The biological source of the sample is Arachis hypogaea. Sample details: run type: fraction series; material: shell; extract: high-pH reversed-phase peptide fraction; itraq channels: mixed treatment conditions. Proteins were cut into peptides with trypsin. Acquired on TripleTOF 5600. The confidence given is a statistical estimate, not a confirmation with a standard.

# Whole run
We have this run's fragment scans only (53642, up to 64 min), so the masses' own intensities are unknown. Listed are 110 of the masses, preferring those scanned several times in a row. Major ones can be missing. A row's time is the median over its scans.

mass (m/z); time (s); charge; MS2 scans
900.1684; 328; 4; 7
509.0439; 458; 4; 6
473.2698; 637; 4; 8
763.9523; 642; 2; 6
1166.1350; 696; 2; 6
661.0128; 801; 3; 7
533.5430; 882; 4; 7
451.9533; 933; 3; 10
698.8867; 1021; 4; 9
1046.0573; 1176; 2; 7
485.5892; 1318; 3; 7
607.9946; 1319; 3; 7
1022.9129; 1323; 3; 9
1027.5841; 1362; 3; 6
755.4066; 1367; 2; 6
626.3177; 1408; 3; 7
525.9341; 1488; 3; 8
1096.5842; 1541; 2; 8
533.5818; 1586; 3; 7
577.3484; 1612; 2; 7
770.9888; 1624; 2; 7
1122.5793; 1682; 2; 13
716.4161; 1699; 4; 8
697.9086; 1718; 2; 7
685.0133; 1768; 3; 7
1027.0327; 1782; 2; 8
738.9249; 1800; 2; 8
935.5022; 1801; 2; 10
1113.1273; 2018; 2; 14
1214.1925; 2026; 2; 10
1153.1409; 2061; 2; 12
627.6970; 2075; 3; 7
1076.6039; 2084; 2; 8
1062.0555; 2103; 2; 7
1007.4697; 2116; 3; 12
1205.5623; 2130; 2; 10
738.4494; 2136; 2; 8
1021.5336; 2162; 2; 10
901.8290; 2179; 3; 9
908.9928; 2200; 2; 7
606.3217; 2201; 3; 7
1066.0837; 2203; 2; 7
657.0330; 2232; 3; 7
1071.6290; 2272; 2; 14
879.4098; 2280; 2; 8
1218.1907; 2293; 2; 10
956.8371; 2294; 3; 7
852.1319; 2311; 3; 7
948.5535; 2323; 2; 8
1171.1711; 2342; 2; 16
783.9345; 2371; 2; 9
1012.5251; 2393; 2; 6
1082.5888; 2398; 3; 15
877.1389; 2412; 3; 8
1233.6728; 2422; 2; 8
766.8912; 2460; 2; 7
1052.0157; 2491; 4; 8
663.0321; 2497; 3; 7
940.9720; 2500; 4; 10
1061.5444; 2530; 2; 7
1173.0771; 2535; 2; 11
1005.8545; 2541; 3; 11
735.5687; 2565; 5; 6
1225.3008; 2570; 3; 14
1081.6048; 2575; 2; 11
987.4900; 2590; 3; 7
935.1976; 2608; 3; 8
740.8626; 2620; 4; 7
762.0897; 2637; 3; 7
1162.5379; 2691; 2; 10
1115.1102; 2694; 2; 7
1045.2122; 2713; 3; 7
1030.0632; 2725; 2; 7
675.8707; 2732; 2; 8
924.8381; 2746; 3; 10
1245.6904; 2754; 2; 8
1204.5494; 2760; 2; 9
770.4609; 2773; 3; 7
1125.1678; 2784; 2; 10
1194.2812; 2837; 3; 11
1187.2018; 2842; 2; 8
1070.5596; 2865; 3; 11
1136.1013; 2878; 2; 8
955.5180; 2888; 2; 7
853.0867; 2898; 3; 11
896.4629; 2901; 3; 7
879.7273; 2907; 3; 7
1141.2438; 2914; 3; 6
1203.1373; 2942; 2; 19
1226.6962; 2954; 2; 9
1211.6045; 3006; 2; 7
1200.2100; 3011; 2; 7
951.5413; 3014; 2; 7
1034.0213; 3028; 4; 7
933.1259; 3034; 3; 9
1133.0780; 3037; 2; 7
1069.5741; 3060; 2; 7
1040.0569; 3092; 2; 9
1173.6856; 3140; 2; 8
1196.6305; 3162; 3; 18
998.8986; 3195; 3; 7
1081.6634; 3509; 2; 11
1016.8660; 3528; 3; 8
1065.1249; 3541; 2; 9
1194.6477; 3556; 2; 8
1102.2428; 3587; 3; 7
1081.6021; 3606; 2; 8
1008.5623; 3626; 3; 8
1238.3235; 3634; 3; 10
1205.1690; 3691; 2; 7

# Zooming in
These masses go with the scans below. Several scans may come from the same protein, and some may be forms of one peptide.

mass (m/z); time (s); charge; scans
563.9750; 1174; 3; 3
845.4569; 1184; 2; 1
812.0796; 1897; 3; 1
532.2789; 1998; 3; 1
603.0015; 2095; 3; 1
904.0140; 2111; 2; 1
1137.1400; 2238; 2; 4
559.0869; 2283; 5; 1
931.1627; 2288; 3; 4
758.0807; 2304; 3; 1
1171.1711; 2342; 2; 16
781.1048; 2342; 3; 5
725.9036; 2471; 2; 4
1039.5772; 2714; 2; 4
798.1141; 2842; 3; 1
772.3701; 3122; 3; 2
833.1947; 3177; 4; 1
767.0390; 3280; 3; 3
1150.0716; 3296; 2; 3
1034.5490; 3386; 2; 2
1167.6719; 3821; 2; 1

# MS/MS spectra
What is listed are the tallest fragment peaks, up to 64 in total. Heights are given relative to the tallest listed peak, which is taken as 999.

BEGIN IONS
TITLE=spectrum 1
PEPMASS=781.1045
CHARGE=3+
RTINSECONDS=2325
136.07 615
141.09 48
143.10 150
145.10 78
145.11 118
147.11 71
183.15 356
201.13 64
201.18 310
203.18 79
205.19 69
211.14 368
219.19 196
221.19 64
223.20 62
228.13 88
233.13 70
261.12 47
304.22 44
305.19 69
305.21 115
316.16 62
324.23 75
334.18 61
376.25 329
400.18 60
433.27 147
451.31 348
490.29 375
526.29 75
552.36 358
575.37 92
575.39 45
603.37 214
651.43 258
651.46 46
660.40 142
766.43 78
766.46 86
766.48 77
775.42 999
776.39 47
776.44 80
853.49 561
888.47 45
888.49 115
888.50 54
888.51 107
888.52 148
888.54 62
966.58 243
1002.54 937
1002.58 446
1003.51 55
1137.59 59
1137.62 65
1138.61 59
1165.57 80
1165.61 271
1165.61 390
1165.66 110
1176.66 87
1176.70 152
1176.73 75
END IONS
Match: [iTRAQ8plex]-AGGLGDLNYPLISDVTK[iTRAQ8plex] (firm)
Source protein: thioredoxin-dependent peroxiredoxin (Ahy_A02g005667, A0A445E7Y2)
Peak labels: 136.07 is imm(Y); 183.15 is internal-PL-CO; 211.14 is internal-PL; 228.13 is internal-LN; 305.21 is tag ion; 324.23 is internal-PLI; 376.25 is b1; 433.27 is b2; 451.31 is y1; 490.29 is b3; 526.29 is internal-PLISD; 552.36 is y2; 603.37 is b4; 651.43 is y3; 660.40 is b5; 766.46 is y4; 775.42 is b6; 853.49 is y5; 888.51 is b7; 966.58 is y6; 1002.54 is b8; 1165.61 is b9; 1176.70 is y8

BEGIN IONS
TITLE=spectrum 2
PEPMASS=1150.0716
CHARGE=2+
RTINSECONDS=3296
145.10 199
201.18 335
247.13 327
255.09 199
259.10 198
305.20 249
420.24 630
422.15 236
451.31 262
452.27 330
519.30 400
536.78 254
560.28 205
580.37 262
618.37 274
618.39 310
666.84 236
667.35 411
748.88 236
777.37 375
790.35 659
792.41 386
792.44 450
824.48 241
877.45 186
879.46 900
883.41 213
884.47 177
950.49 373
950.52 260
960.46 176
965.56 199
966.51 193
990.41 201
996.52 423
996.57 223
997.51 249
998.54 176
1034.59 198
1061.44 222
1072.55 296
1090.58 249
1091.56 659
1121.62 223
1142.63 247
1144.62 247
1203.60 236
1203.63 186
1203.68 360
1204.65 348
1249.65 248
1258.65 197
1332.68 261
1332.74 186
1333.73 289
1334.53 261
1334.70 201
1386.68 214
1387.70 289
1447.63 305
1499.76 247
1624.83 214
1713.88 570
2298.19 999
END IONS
Match: [iTRAQ8plex]-DVVSFLSWAAEPEMEER (firm)
Source protein: Cytochrome c domain-containing protein (Ahy_A10g047207, A0A445B1W5)
Peak labels: 420.24 is b1; 519.30 is b2; 618.37 is b3; 965.56 is b6; 990.41 is y8; 1061.44 is y9; 1334.53 is y11; 1447.63 is y12

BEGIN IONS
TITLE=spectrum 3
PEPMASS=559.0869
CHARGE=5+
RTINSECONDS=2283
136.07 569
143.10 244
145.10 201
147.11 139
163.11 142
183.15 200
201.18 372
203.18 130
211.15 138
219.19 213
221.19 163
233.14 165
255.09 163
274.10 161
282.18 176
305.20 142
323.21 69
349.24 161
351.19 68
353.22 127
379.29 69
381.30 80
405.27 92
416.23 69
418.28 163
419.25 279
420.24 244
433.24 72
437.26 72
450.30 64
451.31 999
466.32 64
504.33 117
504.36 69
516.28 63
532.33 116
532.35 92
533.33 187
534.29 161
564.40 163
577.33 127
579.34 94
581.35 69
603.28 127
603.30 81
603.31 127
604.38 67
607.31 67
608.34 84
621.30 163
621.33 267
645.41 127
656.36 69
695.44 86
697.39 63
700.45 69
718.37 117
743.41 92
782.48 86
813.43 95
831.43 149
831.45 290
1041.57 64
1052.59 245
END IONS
Match: [iTRAQ8plex]-DNSPLPIAAYQVSGEYSMIK[iTRAQ8plex] (firm)
Source protein: Delta-aminolevulinic acid dehydratase (Ahy_A07g033747, A0A445CA05)
Peak labels: 136.07 is imm(Y); 274.10 is internal-SGE; 282.18 is internal-PIA; 353.22 is internal-PIAA; 420.24 is b1; 451.31 is y1; 516.28 is b2-H2O; 534.29 is b2; 564.40 is y2; 603.30 is b3-H2O; 621.30 is b3; 695.44 is y3; 718.37 is b4; 782.48 is y4; 813.43 is b5-H2O; 831.43 is y12-H2O++; 831.45 is b5; 1041.57 is b7

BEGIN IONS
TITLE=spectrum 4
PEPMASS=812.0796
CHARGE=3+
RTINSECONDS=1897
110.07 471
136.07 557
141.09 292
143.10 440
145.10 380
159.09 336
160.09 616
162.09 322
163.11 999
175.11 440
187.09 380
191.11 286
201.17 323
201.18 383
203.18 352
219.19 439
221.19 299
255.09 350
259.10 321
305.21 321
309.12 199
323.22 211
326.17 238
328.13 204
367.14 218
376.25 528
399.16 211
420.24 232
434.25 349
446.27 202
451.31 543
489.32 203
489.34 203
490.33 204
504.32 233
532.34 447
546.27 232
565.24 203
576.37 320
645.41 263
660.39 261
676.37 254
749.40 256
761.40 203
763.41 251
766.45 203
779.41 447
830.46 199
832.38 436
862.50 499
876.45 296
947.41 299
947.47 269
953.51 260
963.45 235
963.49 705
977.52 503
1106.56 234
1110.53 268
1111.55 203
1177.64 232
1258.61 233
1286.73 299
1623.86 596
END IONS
Match: [iTRAQ8plex]-ALSGQTDEAFFSSNASALASR (good)
Source protein: 5-methyltetrahydropteroyltriglutamate--homocysteine S-methyltransferase (Ahy_B10g106140, A0A444X9V2)
Peak labels: 376.25 is b1; 446.27 is y4; 489.34 is b2; 576.37 is b3; 862.50 is b6; 876.45 is y9; 963.49 is y10; 977.52 is b7; 1106.56 is b8

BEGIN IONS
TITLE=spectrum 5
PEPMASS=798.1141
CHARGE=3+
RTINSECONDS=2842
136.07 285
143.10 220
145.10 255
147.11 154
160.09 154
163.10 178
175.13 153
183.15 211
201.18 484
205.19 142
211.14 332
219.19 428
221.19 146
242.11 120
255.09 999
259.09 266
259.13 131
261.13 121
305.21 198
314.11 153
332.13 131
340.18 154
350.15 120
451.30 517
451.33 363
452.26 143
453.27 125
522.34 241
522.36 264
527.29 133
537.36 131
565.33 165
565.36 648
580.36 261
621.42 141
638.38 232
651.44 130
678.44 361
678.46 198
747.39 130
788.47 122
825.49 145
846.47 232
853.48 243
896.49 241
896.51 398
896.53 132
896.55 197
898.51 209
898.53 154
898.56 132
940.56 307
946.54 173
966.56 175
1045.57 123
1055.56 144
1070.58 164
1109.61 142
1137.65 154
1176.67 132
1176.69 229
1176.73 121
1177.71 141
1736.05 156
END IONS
Match: [iTRAQ8plex]-FLPYAPGSPLFGYGVAK[iTRAQ8plex] (good)
Source protein: a variant or close relative of Enoyl reductase (ER) domain-containing protein (Ahy_A02g009979, A0A445EIN6)
Peak labels: 136.07 is imm(Y); 305.21 is tag ion; 522.36 is y2; 537.36 is a2; 565.36 is b2; 621.42 is y3; 678.44 is y4; 825.49 is b4; 896.51 is b5; 898.53 is y6

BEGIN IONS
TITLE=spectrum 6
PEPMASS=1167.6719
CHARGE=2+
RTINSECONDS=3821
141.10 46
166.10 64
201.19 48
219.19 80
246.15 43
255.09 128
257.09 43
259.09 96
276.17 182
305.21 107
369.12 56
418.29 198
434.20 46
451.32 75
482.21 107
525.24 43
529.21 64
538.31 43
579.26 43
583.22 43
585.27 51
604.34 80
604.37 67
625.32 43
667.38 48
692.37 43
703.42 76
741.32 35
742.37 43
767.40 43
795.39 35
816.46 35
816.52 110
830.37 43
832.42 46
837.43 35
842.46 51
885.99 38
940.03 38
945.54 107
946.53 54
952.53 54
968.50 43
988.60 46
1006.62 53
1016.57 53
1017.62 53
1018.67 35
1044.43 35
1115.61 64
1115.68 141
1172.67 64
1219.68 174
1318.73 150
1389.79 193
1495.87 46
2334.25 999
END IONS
Match: [iTRAQ8plex]-IGEVLEAVGPIIFLSTDTR (firm)
Source protein: Protein NAP1 (Ahy_A04g020183, A0A445DHC9)
Peak labels: 276.17 is y2; 305.21 is tag ion; 418.29 is b1; 604.37 is b3; 703.42 is b4; 816.46 is y15++; 816.52 is b5; 945.54 is b6; 1115.68 is b8; 1172.67 is b9; 1219.68 is y11; 1318.73 is y12; 1389.79 is y13; 1495.87 is b12

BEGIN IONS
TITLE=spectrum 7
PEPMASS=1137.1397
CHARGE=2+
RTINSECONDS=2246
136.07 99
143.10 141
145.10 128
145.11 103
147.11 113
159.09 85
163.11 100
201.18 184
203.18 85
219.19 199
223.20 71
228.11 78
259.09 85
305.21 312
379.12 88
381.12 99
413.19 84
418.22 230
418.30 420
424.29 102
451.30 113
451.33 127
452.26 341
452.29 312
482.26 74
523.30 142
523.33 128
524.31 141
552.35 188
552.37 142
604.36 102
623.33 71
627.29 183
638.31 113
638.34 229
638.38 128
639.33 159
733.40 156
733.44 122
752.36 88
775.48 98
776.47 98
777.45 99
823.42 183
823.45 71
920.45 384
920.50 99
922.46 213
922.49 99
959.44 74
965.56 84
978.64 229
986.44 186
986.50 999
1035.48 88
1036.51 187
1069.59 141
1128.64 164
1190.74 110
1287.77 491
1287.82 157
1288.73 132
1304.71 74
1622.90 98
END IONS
Match: [iTRAQ8plex]-FAN[Deamidated]GGAYPPDLSLITK[iTRAQ8plex] (fair)
Source protein: Cytochrome c domain-containing protein (Ahy_A10g047207, A0A445B1W5), if the peptide is right
Peak labels: 136.07 is imm(Y); 424.29 is a1; 451.33 is y1; 452.29 is b1; 523.33 is b2; 552.37 is y2; 638.34 is b3; 823.42 is b6; 978.64 is y6; 986.50 is b7; 1128.64 is precursor-NH3++; 1190.74 is y8; 1287.77 is y9

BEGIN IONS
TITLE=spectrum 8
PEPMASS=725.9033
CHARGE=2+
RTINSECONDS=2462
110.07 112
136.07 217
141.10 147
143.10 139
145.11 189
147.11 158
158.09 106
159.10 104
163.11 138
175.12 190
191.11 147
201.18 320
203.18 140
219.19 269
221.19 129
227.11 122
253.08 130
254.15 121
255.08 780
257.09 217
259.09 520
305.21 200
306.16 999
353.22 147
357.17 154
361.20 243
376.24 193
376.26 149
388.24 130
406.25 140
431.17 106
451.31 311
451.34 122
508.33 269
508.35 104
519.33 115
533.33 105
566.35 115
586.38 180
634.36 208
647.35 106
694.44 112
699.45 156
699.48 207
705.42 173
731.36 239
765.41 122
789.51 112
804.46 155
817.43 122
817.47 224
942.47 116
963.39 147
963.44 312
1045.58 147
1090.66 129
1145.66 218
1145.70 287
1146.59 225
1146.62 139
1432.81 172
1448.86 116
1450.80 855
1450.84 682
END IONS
Match: [iTRAQ8plex]-TLDAVLLN[Deamidated]MR (firm)
Source protein: Enoyl reductase (ER) domain-containing protein (Ahy_A02g009979, A0A445EIN6)
Peak labels: 158.09 is y1-NH3; 175.12 is y1; 305.21 is tag ion; 306.16 is y2; 406.25 is b1; 519.33 is b2; 634.36 is b3; 647.35 is y5; 705.42 is b4; 804.46 is b5; 817.47 is y7; 1045.58 is y9; 1145.66 is b8; 1450.80 is precursor

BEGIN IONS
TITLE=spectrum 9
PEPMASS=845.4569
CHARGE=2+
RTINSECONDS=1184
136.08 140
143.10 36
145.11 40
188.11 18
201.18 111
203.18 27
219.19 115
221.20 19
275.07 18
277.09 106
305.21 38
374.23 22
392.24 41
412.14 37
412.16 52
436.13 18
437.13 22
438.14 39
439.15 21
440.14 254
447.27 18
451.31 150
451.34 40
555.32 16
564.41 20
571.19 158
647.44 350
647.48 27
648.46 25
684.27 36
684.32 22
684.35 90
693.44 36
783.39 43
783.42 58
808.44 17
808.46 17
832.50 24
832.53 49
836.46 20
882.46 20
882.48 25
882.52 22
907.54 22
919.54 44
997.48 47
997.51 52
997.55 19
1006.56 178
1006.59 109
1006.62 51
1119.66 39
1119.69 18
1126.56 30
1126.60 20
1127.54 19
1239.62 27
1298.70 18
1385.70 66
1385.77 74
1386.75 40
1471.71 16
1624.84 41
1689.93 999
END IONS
Match: [iTRAQ8plex]-SYEVVDEIK[iTRAQ8plex] (firm)
Source protein: Peroxidase (Ahy_A10g047994, A0A445B449)
Peak labels: 136.08 is imm(Y); 392.24 is b1; 451.31 is y1; 564.41 is y2; 684.35 is b3; 693.44 is y3; 783.42 is b4; 808.46 is y4; 836.46 is precursor-H2O++; 882.48 is b5; 907.54 is y5; 997.51 is b6; 1006.62 is y6; 1126.56 is b7; 1239.62 is b8; 1298.70 is y8; 1689.93 is precursor

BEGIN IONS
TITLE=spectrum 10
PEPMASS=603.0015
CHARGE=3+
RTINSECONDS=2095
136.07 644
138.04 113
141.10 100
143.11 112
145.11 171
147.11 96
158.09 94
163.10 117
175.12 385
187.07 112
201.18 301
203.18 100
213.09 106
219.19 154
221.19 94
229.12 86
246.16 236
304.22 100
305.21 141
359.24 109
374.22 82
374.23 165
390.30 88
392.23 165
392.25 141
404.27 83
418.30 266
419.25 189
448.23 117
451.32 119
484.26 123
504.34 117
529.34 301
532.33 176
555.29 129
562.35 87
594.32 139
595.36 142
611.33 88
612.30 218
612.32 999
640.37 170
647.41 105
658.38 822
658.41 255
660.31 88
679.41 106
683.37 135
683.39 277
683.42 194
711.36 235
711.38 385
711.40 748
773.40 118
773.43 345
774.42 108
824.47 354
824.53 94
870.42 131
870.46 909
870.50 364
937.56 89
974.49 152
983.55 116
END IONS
Match: [iTRAQ8plex]-SYGVLIPDQ[Deamidated]GIALR (firm)
Source protein: thioredoxin-dependent peroxiredoxin (Ahy_A02g005667, A0A445E7Y2)
Peak labels: 136.07 is imm(Y); 158.09 is y1-NH3; 175.12 is y1; 213.09 is internal-PD; 305.21 is tag ion; 359.24 is y3; 392.25 is b1; 529.34 is y5; 594.32 is b3-H2O; 612.32 is b3; 658.38 is y6; 711.40 is b4; 773.43 is y7; 824.47 is b5; 870.46 is y8; 937.56 is b6; 983.55 is y9

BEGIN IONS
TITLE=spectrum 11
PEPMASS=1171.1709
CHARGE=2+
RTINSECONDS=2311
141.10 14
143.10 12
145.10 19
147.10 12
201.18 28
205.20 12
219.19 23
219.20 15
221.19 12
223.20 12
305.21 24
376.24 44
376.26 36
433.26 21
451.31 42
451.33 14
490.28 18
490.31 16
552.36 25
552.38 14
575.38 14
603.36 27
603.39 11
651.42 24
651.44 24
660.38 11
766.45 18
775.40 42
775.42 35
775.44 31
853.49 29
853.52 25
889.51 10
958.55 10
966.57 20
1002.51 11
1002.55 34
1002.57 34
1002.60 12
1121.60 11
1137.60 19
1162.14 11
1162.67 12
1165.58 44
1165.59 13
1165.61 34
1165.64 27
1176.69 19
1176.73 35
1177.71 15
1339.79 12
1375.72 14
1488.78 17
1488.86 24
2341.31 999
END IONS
The same neutral mass as scan 1, in a different charge state and at about the same time. Recurring here: scan 1's b6, b8, b9, y1, y2, y4, y5 and y6.
Match: [iTRAQ8plex]-AGGLGDLNYPLISDVTK[iTRAQ8plex] (firm)
Source protein: thioredoxin-dependent peroxiredoxin (Ahy_A02g005667, A0A445E7Y2)
Peak labels: 305.21 is tag ion; 376.24 is b1; 433.26 is b2; 451.31 is y1; 552.36 is y2; 575.38 is a4; 603.36 is b4; 651.44 is y3; 660.38 is b5; 766.45 is y4; 775.42 is b6; 775.44 is y11-NH3++; 853.49 is y5; 966.57 is y6; 1002.55 is b8; 1162.14 is precursor-H2O++; 1162.67 is precursor-NH3++; 1165.61 is b9; 1176.73 is y8; 1339.79 is y9; 1488.86 is b12; 2341.31 is precursor

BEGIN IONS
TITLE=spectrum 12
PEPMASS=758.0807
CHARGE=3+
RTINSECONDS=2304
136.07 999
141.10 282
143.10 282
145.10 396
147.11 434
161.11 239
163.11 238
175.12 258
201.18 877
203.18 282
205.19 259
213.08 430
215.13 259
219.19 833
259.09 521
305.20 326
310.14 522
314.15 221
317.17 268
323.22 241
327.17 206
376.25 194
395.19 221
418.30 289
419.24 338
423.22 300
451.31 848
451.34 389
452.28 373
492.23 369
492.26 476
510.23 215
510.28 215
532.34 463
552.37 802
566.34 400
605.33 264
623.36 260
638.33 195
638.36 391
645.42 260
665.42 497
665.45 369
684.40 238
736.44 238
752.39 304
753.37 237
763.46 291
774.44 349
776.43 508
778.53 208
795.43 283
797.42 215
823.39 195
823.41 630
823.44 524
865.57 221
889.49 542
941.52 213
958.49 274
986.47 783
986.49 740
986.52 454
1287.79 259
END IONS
Match: [iTRAQ8plex]-FANGGAYPPDLSLITK[iTRAQ8plex] (fair)
Source protein: Cytochrome c domain-containing protein (Ahy_A10g047207, A0A445B1W5), if the peptide is right
Peak labels: 136.07 is imm(Y); 451.31 is y1; 452.28 is b1; 552.37 is y2; 665.45 is y3; 778.53 is y4; 865.57 is y5; 1287.79 is y9

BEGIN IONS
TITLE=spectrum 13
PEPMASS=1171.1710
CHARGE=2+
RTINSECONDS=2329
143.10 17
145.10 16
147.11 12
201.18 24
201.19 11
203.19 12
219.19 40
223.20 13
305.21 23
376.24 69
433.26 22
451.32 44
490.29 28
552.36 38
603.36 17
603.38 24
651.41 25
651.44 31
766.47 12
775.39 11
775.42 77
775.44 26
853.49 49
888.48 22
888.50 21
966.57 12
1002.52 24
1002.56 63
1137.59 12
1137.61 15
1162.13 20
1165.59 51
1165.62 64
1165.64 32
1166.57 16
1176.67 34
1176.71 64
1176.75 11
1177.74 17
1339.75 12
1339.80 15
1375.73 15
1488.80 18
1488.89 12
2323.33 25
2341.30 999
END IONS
Same precursor as scan 11 and at about the same time. The peaks in common include that scan's y1, y2, y3, y4, y5, y6, y8 and y9.
Match: [iTRAQ8plex]-AGGLGDLNYPLISDVTK[iTRAQ8plex] (firm)
Source protein: thioredoxin-dependent peroxiredoxin (Ahy_A02g005667, A0A445E7Y2)
Peak labels: 376.24 is b1; 433.26 is b2; 451.32 is y1; 490.29 is b3; 552.36 is y2; 603.38 is b4; 651.44 is y3; 766.47 is y4; 775.42 is b6; 775.44 is y11-NH3++; 853.49 is y5; 888.50 is b7; 966.57 is y6; 1002.56 is b8; 1137.61 is a9; 1165.62 is b9; 1176.71 is y8; 1339.80 is y9; 1375.73 is b11; 1488.80 is b12; 2341.30 is precursor

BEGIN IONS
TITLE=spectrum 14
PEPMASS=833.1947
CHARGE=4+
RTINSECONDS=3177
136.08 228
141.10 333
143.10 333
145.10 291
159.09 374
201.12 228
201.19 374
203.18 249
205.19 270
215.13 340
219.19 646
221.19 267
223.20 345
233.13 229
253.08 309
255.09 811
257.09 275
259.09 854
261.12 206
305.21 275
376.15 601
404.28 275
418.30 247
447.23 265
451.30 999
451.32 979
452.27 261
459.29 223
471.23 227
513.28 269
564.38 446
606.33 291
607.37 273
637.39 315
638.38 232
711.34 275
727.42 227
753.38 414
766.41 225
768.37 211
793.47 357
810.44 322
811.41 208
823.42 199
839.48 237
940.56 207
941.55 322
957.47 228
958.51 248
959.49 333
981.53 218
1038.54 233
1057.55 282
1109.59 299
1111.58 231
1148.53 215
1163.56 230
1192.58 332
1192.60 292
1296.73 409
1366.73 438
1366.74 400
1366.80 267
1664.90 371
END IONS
Match: [iTRAQ8plex]-PGFM[Oxidation]VEGATLETVTPIPYDVVNDLK[iTRAQ8plex] (fair)
Source protein: 60S ribosomal protein (Ahy_B06g080446, A0A444YI37), if the peptide is right
Peak labels: 136.08 is imm(Y); 451.32 is y1; 459.29 is b2; 753.38 is b4; 793.47 is y4; 839.48 is y12++; 1038.54 is b7; 1192.60 is b9-H2O; 1366.74 is y9

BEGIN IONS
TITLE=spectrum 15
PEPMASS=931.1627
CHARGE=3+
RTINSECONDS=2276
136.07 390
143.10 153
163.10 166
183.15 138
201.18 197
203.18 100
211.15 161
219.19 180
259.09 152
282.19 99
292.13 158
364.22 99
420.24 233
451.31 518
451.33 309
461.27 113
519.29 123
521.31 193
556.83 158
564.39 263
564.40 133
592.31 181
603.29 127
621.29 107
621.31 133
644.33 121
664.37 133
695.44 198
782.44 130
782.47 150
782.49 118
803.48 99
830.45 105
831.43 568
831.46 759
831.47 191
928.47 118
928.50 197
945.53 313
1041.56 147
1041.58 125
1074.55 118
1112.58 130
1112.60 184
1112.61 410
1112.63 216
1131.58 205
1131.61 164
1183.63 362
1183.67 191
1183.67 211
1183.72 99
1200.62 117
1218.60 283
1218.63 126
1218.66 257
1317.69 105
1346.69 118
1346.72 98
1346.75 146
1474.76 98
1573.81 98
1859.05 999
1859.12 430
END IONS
Same neutral mass as scan 3, in a different charge state and at about the same time. Shared peaks include that scan's b1, b3, b5, b7, y1, y2, y3 and y4.
Match: [iTRAQ8plex]-DNSPLPIAAYQVSGEYSMIK[iTRAQ8plex] (firm)
Source protein: Delta-aminolevulinic acid dehydratase (Ahy_A07g033747, A0A445CA05)
Peak labels: 136.07 is imm(Y); 420.24 is b1; 451.33 is y1; 564.40 is y2; 603.29 is b3-H2O; 621.31 is b3; 695.44 is y3; 782.47 is y4; 831.43 is y12-H2O++; 831.46 is b5; 928.50 is b6; 945.53 is y5; 1041.58 is b7; 1112.63 is b8; 1131.61 is y7; 1183.67 is b9; 1200.62 is y8-H2O; 1218.63 is y8; 1317.69 is y9; 1346.72 is b10; 1474.76 is b11

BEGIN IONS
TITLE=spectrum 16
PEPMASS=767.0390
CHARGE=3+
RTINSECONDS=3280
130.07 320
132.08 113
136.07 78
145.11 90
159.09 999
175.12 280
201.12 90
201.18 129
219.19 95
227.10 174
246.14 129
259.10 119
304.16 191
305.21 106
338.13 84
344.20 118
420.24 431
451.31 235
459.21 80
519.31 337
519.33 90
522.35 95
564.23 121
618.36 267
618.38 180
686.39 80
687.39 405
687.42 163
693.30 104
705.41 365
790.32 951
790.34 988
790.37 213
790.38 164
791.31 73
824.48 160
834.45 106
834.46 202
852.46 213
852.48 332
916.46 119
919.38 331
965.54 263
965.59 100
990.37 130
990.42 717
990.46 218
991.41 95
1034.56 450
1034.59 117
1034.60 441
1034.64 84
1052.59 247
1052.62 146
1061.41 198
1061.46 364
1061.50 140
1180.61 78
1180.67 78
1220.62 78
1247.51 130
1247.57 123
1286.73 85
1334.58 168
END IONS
Same neutral mass as scan 2, at another charge and at about the same time. Shared peaks include that scan's b1, b2, b3, b6, y8 and y9.
Match: [iTRAQ8plex]-DVVSFLSWAAEPEMEER (firm)
Source protein: Cytochrome c domain-containing protein (Ahy_A10g047207, A0A445B1W5)
Peak labels: 159.09 is imm(W); 175.12 is y1; 201.12 is internal-LS; 227.10 is internal-EP; 304.16 is y2; 420.24 is b1; 519.31 is b2; 618.38 is b3; 687.39 is b4-H2O; 705.41 is b4; 790.34 is y6; 834.46 is b5-H2O; 852.48 is b5; 919.38 is y7; 965.54 is b6; 990.42 is y8; 1034.59 is b7-H2O; 1052.59 is b7; 1061.46 is y9; 1334.58 is y11

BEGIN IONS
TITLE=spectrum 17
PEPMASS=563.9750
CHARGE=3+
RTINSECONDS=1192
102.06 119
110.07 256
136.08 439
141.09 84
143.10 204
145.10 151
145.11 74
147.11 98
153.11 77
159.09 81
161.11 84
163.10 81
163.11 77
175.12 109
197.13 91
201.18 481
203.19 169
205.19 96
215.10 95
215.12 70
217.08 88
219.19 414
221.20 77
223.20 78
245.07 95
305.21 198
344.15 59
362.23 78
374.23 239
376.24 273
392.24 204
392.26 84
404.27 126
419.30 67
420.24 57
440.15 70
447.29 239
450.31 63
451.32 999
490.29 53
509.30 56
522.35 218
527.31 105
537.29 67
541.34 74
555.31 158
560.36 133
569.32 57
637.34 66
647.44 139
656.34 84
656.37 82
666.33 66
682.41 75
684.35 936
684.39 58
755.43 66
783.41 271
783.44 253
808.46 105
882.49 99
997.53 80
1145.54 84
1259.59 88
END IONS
The same neutral mass as scan 9, at another charge and at about the same time. Recurring here: scan 9's b1, b3, b4, b5, b6, y1 and y4.
Match: [iTRAQ8plex]-SYEVVDEIK[iTRAQ8plex] (firm)
Source protein: Peroxidase (Ahy_A10g047994, A0A445B449)
Peak labels: 102.06 is imm(E); 136.08 is imm(Y); 392.24 is b1; 451.32 is y1; 527.31 is a2; 537.29 is b2-H2O; 555.31 is b2; 656.37 is a3; 666.33 is b3-H2O; 684.35 is b3; 783.41 is b4; 808.46 is y4; 882.49 is b5; 997.53 is b6

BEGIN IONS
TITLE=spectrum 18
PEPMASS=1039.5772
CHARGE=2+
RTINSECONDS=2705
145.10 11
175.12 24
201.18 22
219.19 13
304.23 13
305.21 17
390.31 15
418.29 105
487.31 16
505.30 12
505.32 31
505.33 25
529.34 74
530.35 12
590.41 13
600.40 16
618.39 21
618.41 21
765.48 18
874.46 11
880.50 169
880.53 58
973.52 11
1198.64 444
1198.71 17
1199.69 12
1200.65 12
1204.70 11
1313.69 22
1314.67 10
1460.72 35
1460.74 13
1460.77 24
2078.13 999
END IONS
Match: [iTRAQ8plex]-LSIFDPQVTEDQIIR (firm)
Source protein: UDP-glucose 6-dehydrogenase (Ahy_A05g024206, A0A445D5C7)
Peak labels: 175.12 is y1; 390.31 is a1; 418.29 is b1; 487.31 is b2-H2O; 505.33 is b2; 529.34 is y4; 590.41 is a3; 600.40 is b3-H2O; 618.41 is b3; 765.48 is b4; 874.46 is y7; 880.50 is b5; 973.52 is y8; 1198.64 is y10; 1204.70 is b8; 1313.69 is y11; 1460.74 is y12

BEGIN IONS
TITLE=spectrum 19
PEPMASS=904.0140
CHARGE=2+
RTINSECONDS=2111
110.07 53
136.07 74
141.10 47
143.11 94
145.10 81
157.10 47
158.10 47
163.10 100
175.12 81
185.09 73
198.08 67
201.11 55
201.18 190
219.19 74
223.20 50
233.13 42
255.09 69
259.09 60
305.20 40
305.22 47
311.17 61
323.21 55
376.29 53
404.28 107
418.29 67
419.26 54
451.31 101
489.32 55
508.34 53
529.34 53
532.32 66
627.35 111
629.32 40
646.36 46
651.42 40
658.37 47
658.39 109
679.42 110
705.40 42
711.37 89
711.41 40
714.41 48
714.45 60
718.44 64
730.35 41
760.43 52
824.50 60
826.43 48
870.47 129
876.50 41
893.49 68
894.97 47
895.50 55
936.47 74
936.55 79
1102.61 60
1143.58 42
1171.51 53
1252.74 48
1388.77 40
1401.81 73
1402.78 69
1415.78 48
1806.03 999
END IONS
Same neutral mass as scan 10, in a different charge state and at about the same time. The peaks in common include that scan's b4, y1, y5, y6 and y8.
Match: [iTRAQ8plex]-SYGVLIPDQ[Deamidated]GIALR (fair)
Source protein: thioredoxin-dependent peroxiredoxin (Ahy_A02g005667, A0A445E7Y2), if the peptide is right
Peak labels: 136.07 is imm(Y); 175.12 is y1; 529.34 is y5; 658.39 is y6; 711.41 is b4; 870.47 is y8; 895.50 is precursor-NH3++; 1252.74 is y12; 1415.78 is y13

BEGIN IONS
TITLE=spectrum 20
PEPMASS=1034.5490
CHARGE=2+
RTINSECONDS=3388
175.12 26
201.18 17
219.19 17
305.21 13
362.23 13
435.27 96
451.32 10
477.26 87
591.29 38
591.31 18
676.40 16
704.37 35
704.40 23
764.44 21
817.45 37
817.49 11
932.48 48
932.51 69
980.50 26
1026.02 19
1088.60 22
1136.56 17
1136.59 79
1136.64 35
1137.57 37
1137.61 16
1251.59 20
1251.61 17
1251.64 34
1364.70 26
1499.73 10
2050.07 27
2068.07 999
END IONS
Match: [iTRAQ8plex]-GDNLIDGVSETLDFLR (firm)
Source protein: Phosphoglycolate phosphatase (Ahy_A04g021029, A0A445DJ24)
Peak labels: 175.12 is y1; 362.23 is b1; 435.27 is y3; 477.26 is b2; 591.31 is b3; 704.40 is b4; 764.44 is y6; 932.51 is b6; 980.50 is y8; 1026.02 is precursor-NH3++; 1088.60 is b8; 1136.59 is y10; 1251.61 is y11; 1364.70 is y12; 2068.07 is precursor

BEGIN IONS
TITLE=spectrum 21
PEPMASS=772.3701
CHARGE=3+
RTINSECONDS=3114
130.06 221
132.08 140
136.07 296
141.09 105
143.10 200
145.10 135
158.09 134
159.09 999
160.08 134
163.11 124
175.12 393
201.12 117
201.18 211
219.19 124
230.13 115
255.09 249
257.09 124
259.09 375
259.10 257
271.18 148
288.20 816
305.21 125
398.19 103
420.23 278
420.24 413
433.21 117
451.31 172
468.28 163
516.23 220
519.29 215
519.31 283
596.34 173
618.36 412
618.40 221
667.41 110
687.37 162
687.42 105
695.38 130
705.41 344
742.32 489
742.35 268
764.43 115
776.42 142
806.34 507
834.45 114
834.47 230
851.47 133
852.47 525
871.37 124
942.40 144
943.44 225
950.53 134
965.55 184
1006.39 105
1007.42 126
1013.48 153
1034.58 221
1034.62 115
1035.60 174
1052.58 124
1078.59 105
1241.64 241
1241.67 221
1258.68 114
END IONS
Compared with scan 2, this peptide measures about 15.96 Da heavier. Recurring here: scan 2's b1, b2 and b6.
Match: [iTRAQ8plex]-DVVSFLSWAAEPEM[Oxidation]EER (firm)
Source protein: Cytochrome c domain-containing protein (Ahy_A10g047207, A0A445B1W5)
Peak labels: 158.09 is y1-NH3; 159.09 is imm(W); 175.12 is y1; 305.21 is tag ion; 420.24 is b1; 433.21 is y3; 519.31 is b2; 705.41 is b4; 806.34 is y6; 834.47 is b5-H2O; 852.47 is b5; 965.55 is b6; 1034.58 is b7-H2O; 1052.58 is b7

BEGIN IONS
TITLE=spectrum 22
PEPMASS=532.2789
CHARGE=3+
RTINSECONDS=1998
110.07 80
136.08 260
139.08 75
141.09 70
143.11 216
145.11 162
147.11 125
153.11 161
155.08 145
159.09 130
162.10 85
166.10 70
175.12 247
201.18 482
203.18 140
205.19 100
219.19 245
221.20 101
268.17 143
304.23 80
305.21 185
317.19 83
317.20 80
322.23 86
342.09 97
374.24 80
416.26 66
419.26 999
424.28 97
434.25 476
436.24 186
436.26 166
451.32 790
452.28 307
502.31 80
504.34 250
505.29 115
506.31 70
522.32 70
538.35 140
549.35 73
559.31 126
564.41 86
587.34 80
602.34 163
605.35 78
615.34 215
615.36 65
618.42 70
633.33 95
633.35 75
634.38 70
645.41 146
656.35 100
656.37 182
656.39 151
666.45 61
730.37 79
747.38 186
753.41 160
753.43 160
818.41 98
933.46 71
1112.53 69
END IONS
Match: [iTRAQ8plex]-MILDSEWVAAR (good)
Source protein: Mannosylglycoprotein endo-beta-mannosidase (Ahy_A09g044638, A0A445BKP9)
Peak labels: 159.09 is imm(W); 175.12 is y1; 317.19 is y3; 416.26 is y4; 602.34 is y5; 818.41 is y7

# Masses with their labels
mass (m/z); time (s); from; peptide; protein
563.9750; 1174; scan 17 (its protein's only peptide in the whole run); [iTRAQ8plex]-SYEVVDEIK[iTRAQ8plex]; Peroxidase (A0A445B449) (rests on one peptide)
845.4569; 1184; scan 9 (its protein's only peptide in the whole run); [iTRAQ8plex]-SYEVVDEIK[iTRAQ8plex]; Peroxidase (A0A445B449) (rests on one peptide)
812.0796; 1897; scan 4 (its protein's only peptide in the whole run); [iTRAQ8plex]-ALSGQTDEAFFSSNASALASR; 5-methyltetrahydropteroyltriglutamate--homocysteine S-methyltransferase (A0A444X9V2) (rests on one peptide)
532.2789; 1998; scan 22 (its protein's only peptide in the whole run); [iTRAQ8plex]-MILDSEWVAAR; Mannosylglycoprotein endo-beta-mannosidase (A0A445BKP9) (rests on one peptide)
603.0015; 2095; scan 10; [iTRAQ8plex]-SYGVLIPDQ[Deamidated]GIALR; thioredoxin-dependent peroxiredoxin (A0A445E7Y2)
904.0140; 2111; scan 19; [iTRAQ8plex]-SYGVLIPDQ[Deamidated]GIALR (uncertain); thioredoxin-dependent peroxiredoxin (A0A445E7Y2), if the peptide is right
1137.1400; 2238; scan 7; [iTRAQ8plex]-FAN[Deamidated]GGAYPPDLSLITK[iTRAQ8plex] (uncertain); Cytochrome c domain-containing protein (A0A445B1W5), if the peptide is right
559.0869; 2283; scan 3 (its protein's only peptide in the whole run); [iTRAQ8plex]-DNSPLPIAAYQVSGEYSMIK[iTRAQ8plex]; Delta-aminolevulinic acid dehydratase (A0A445CA05) (rests on one peptide)
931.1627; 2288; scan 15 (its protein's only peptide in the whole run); [iTRAQ8plex]-DNSPLPIAAYQVSGEYSMIK[iTRAQ8plex]; Delta-aminolevulinic acid dehydratase (A0A445CA05) (rests on one peptide)
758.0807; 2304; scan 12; [iTRAQ8plex]-FANGGAYPPDLSLITK[iTRAQ8plex] (uncertain); Cytochrome c domain-containing protein (A0A445B1W5), if the peptide is right
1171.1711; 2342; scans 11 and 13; [iTRAQ8plex]-AGGLGDLNYPLISDVTK[iTRAQ8plex]; thioredoxin-dependent peroxiredoxin (A0A445E7Y2)
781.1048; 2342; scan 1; [iTRAQ8plex]-AGGLGDLNYPLISDVTK[iTRAQ8plex]; thioredoxin-dependent peroxiredoxin (A0A445E7Y2)
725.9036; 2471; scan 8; [iTRAQ8plex]-TLDAVLLN[Deamidated]MR; Enoyl reductase (ER) domain-containing protein (A0A445EIN6)
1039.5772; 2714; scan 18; [iTRAQ8plex]-LSIFDPQVTEDQIIR; UDP-glucose 6-dehydrogenase (A0A445D5C7)
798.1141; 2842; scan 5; [iTRAQ8plex]-FLPYAPGSPLFGYGVAK[iTRAQ8plex]; a variant or close relative of Enoyl reductase (ER) domain-containing protein (A0A445EIN6)
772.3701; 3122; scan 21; [iTRAQ8plex]-DVVSFLSWAAEPEM[Oxidation]EER; Cytochrome c domain-containing protein (A0A445B1W5)
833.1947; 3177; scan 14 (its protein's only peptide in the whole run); [iTRAQ8plex]-PGFM[Oxidation]VEGATLETVTPIPYDVVNDLK[iTRAQ8plex] (uncertain); 60S ribosomal protein (A0A444YI37), if the peptide is right (rests on one peptide)
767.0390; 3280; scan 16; [iTRAQ8plex]-DVVSFLSWAAEPEMEER; Cytochrome c domain-containing protein (A0A445B1W5)
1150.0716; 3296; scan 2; [iTRAQ8plex]-DVVSFLSWAAEPEMEER; Cytochrome c domain-containing protein (A0A445B1W5)
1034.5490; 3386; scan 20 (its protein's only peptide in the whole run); [iTRAQ8plex]-GDNLIDGVSETLDFLR; Phosphoglycolate phosphatase (A0A445DJ24) (rests on one peptide)
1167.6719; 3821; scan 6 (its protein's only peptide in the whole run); [iTRAQ8plex]-IGEVLEAVGPIIFLSTDTR; Protein NAP1 (A0A445DHC9) (rests on one peptide)

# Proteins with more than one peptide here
- Scans 1, 10, 11 and 13: 2 peptides of thioredoxin-dependent peroxiredoxin (Ahy_A02g005667, A0A445E7Y2). These scans cover residues 163-179 and 184-197 of its 268 residues. Scan 19 may belong here too.
- Scans 5 and 8: 2 peptides of Enoyl reductase (ER) domain-containing protein (Ahy_A02g009979, A0A445EIN6) or of its close relatives.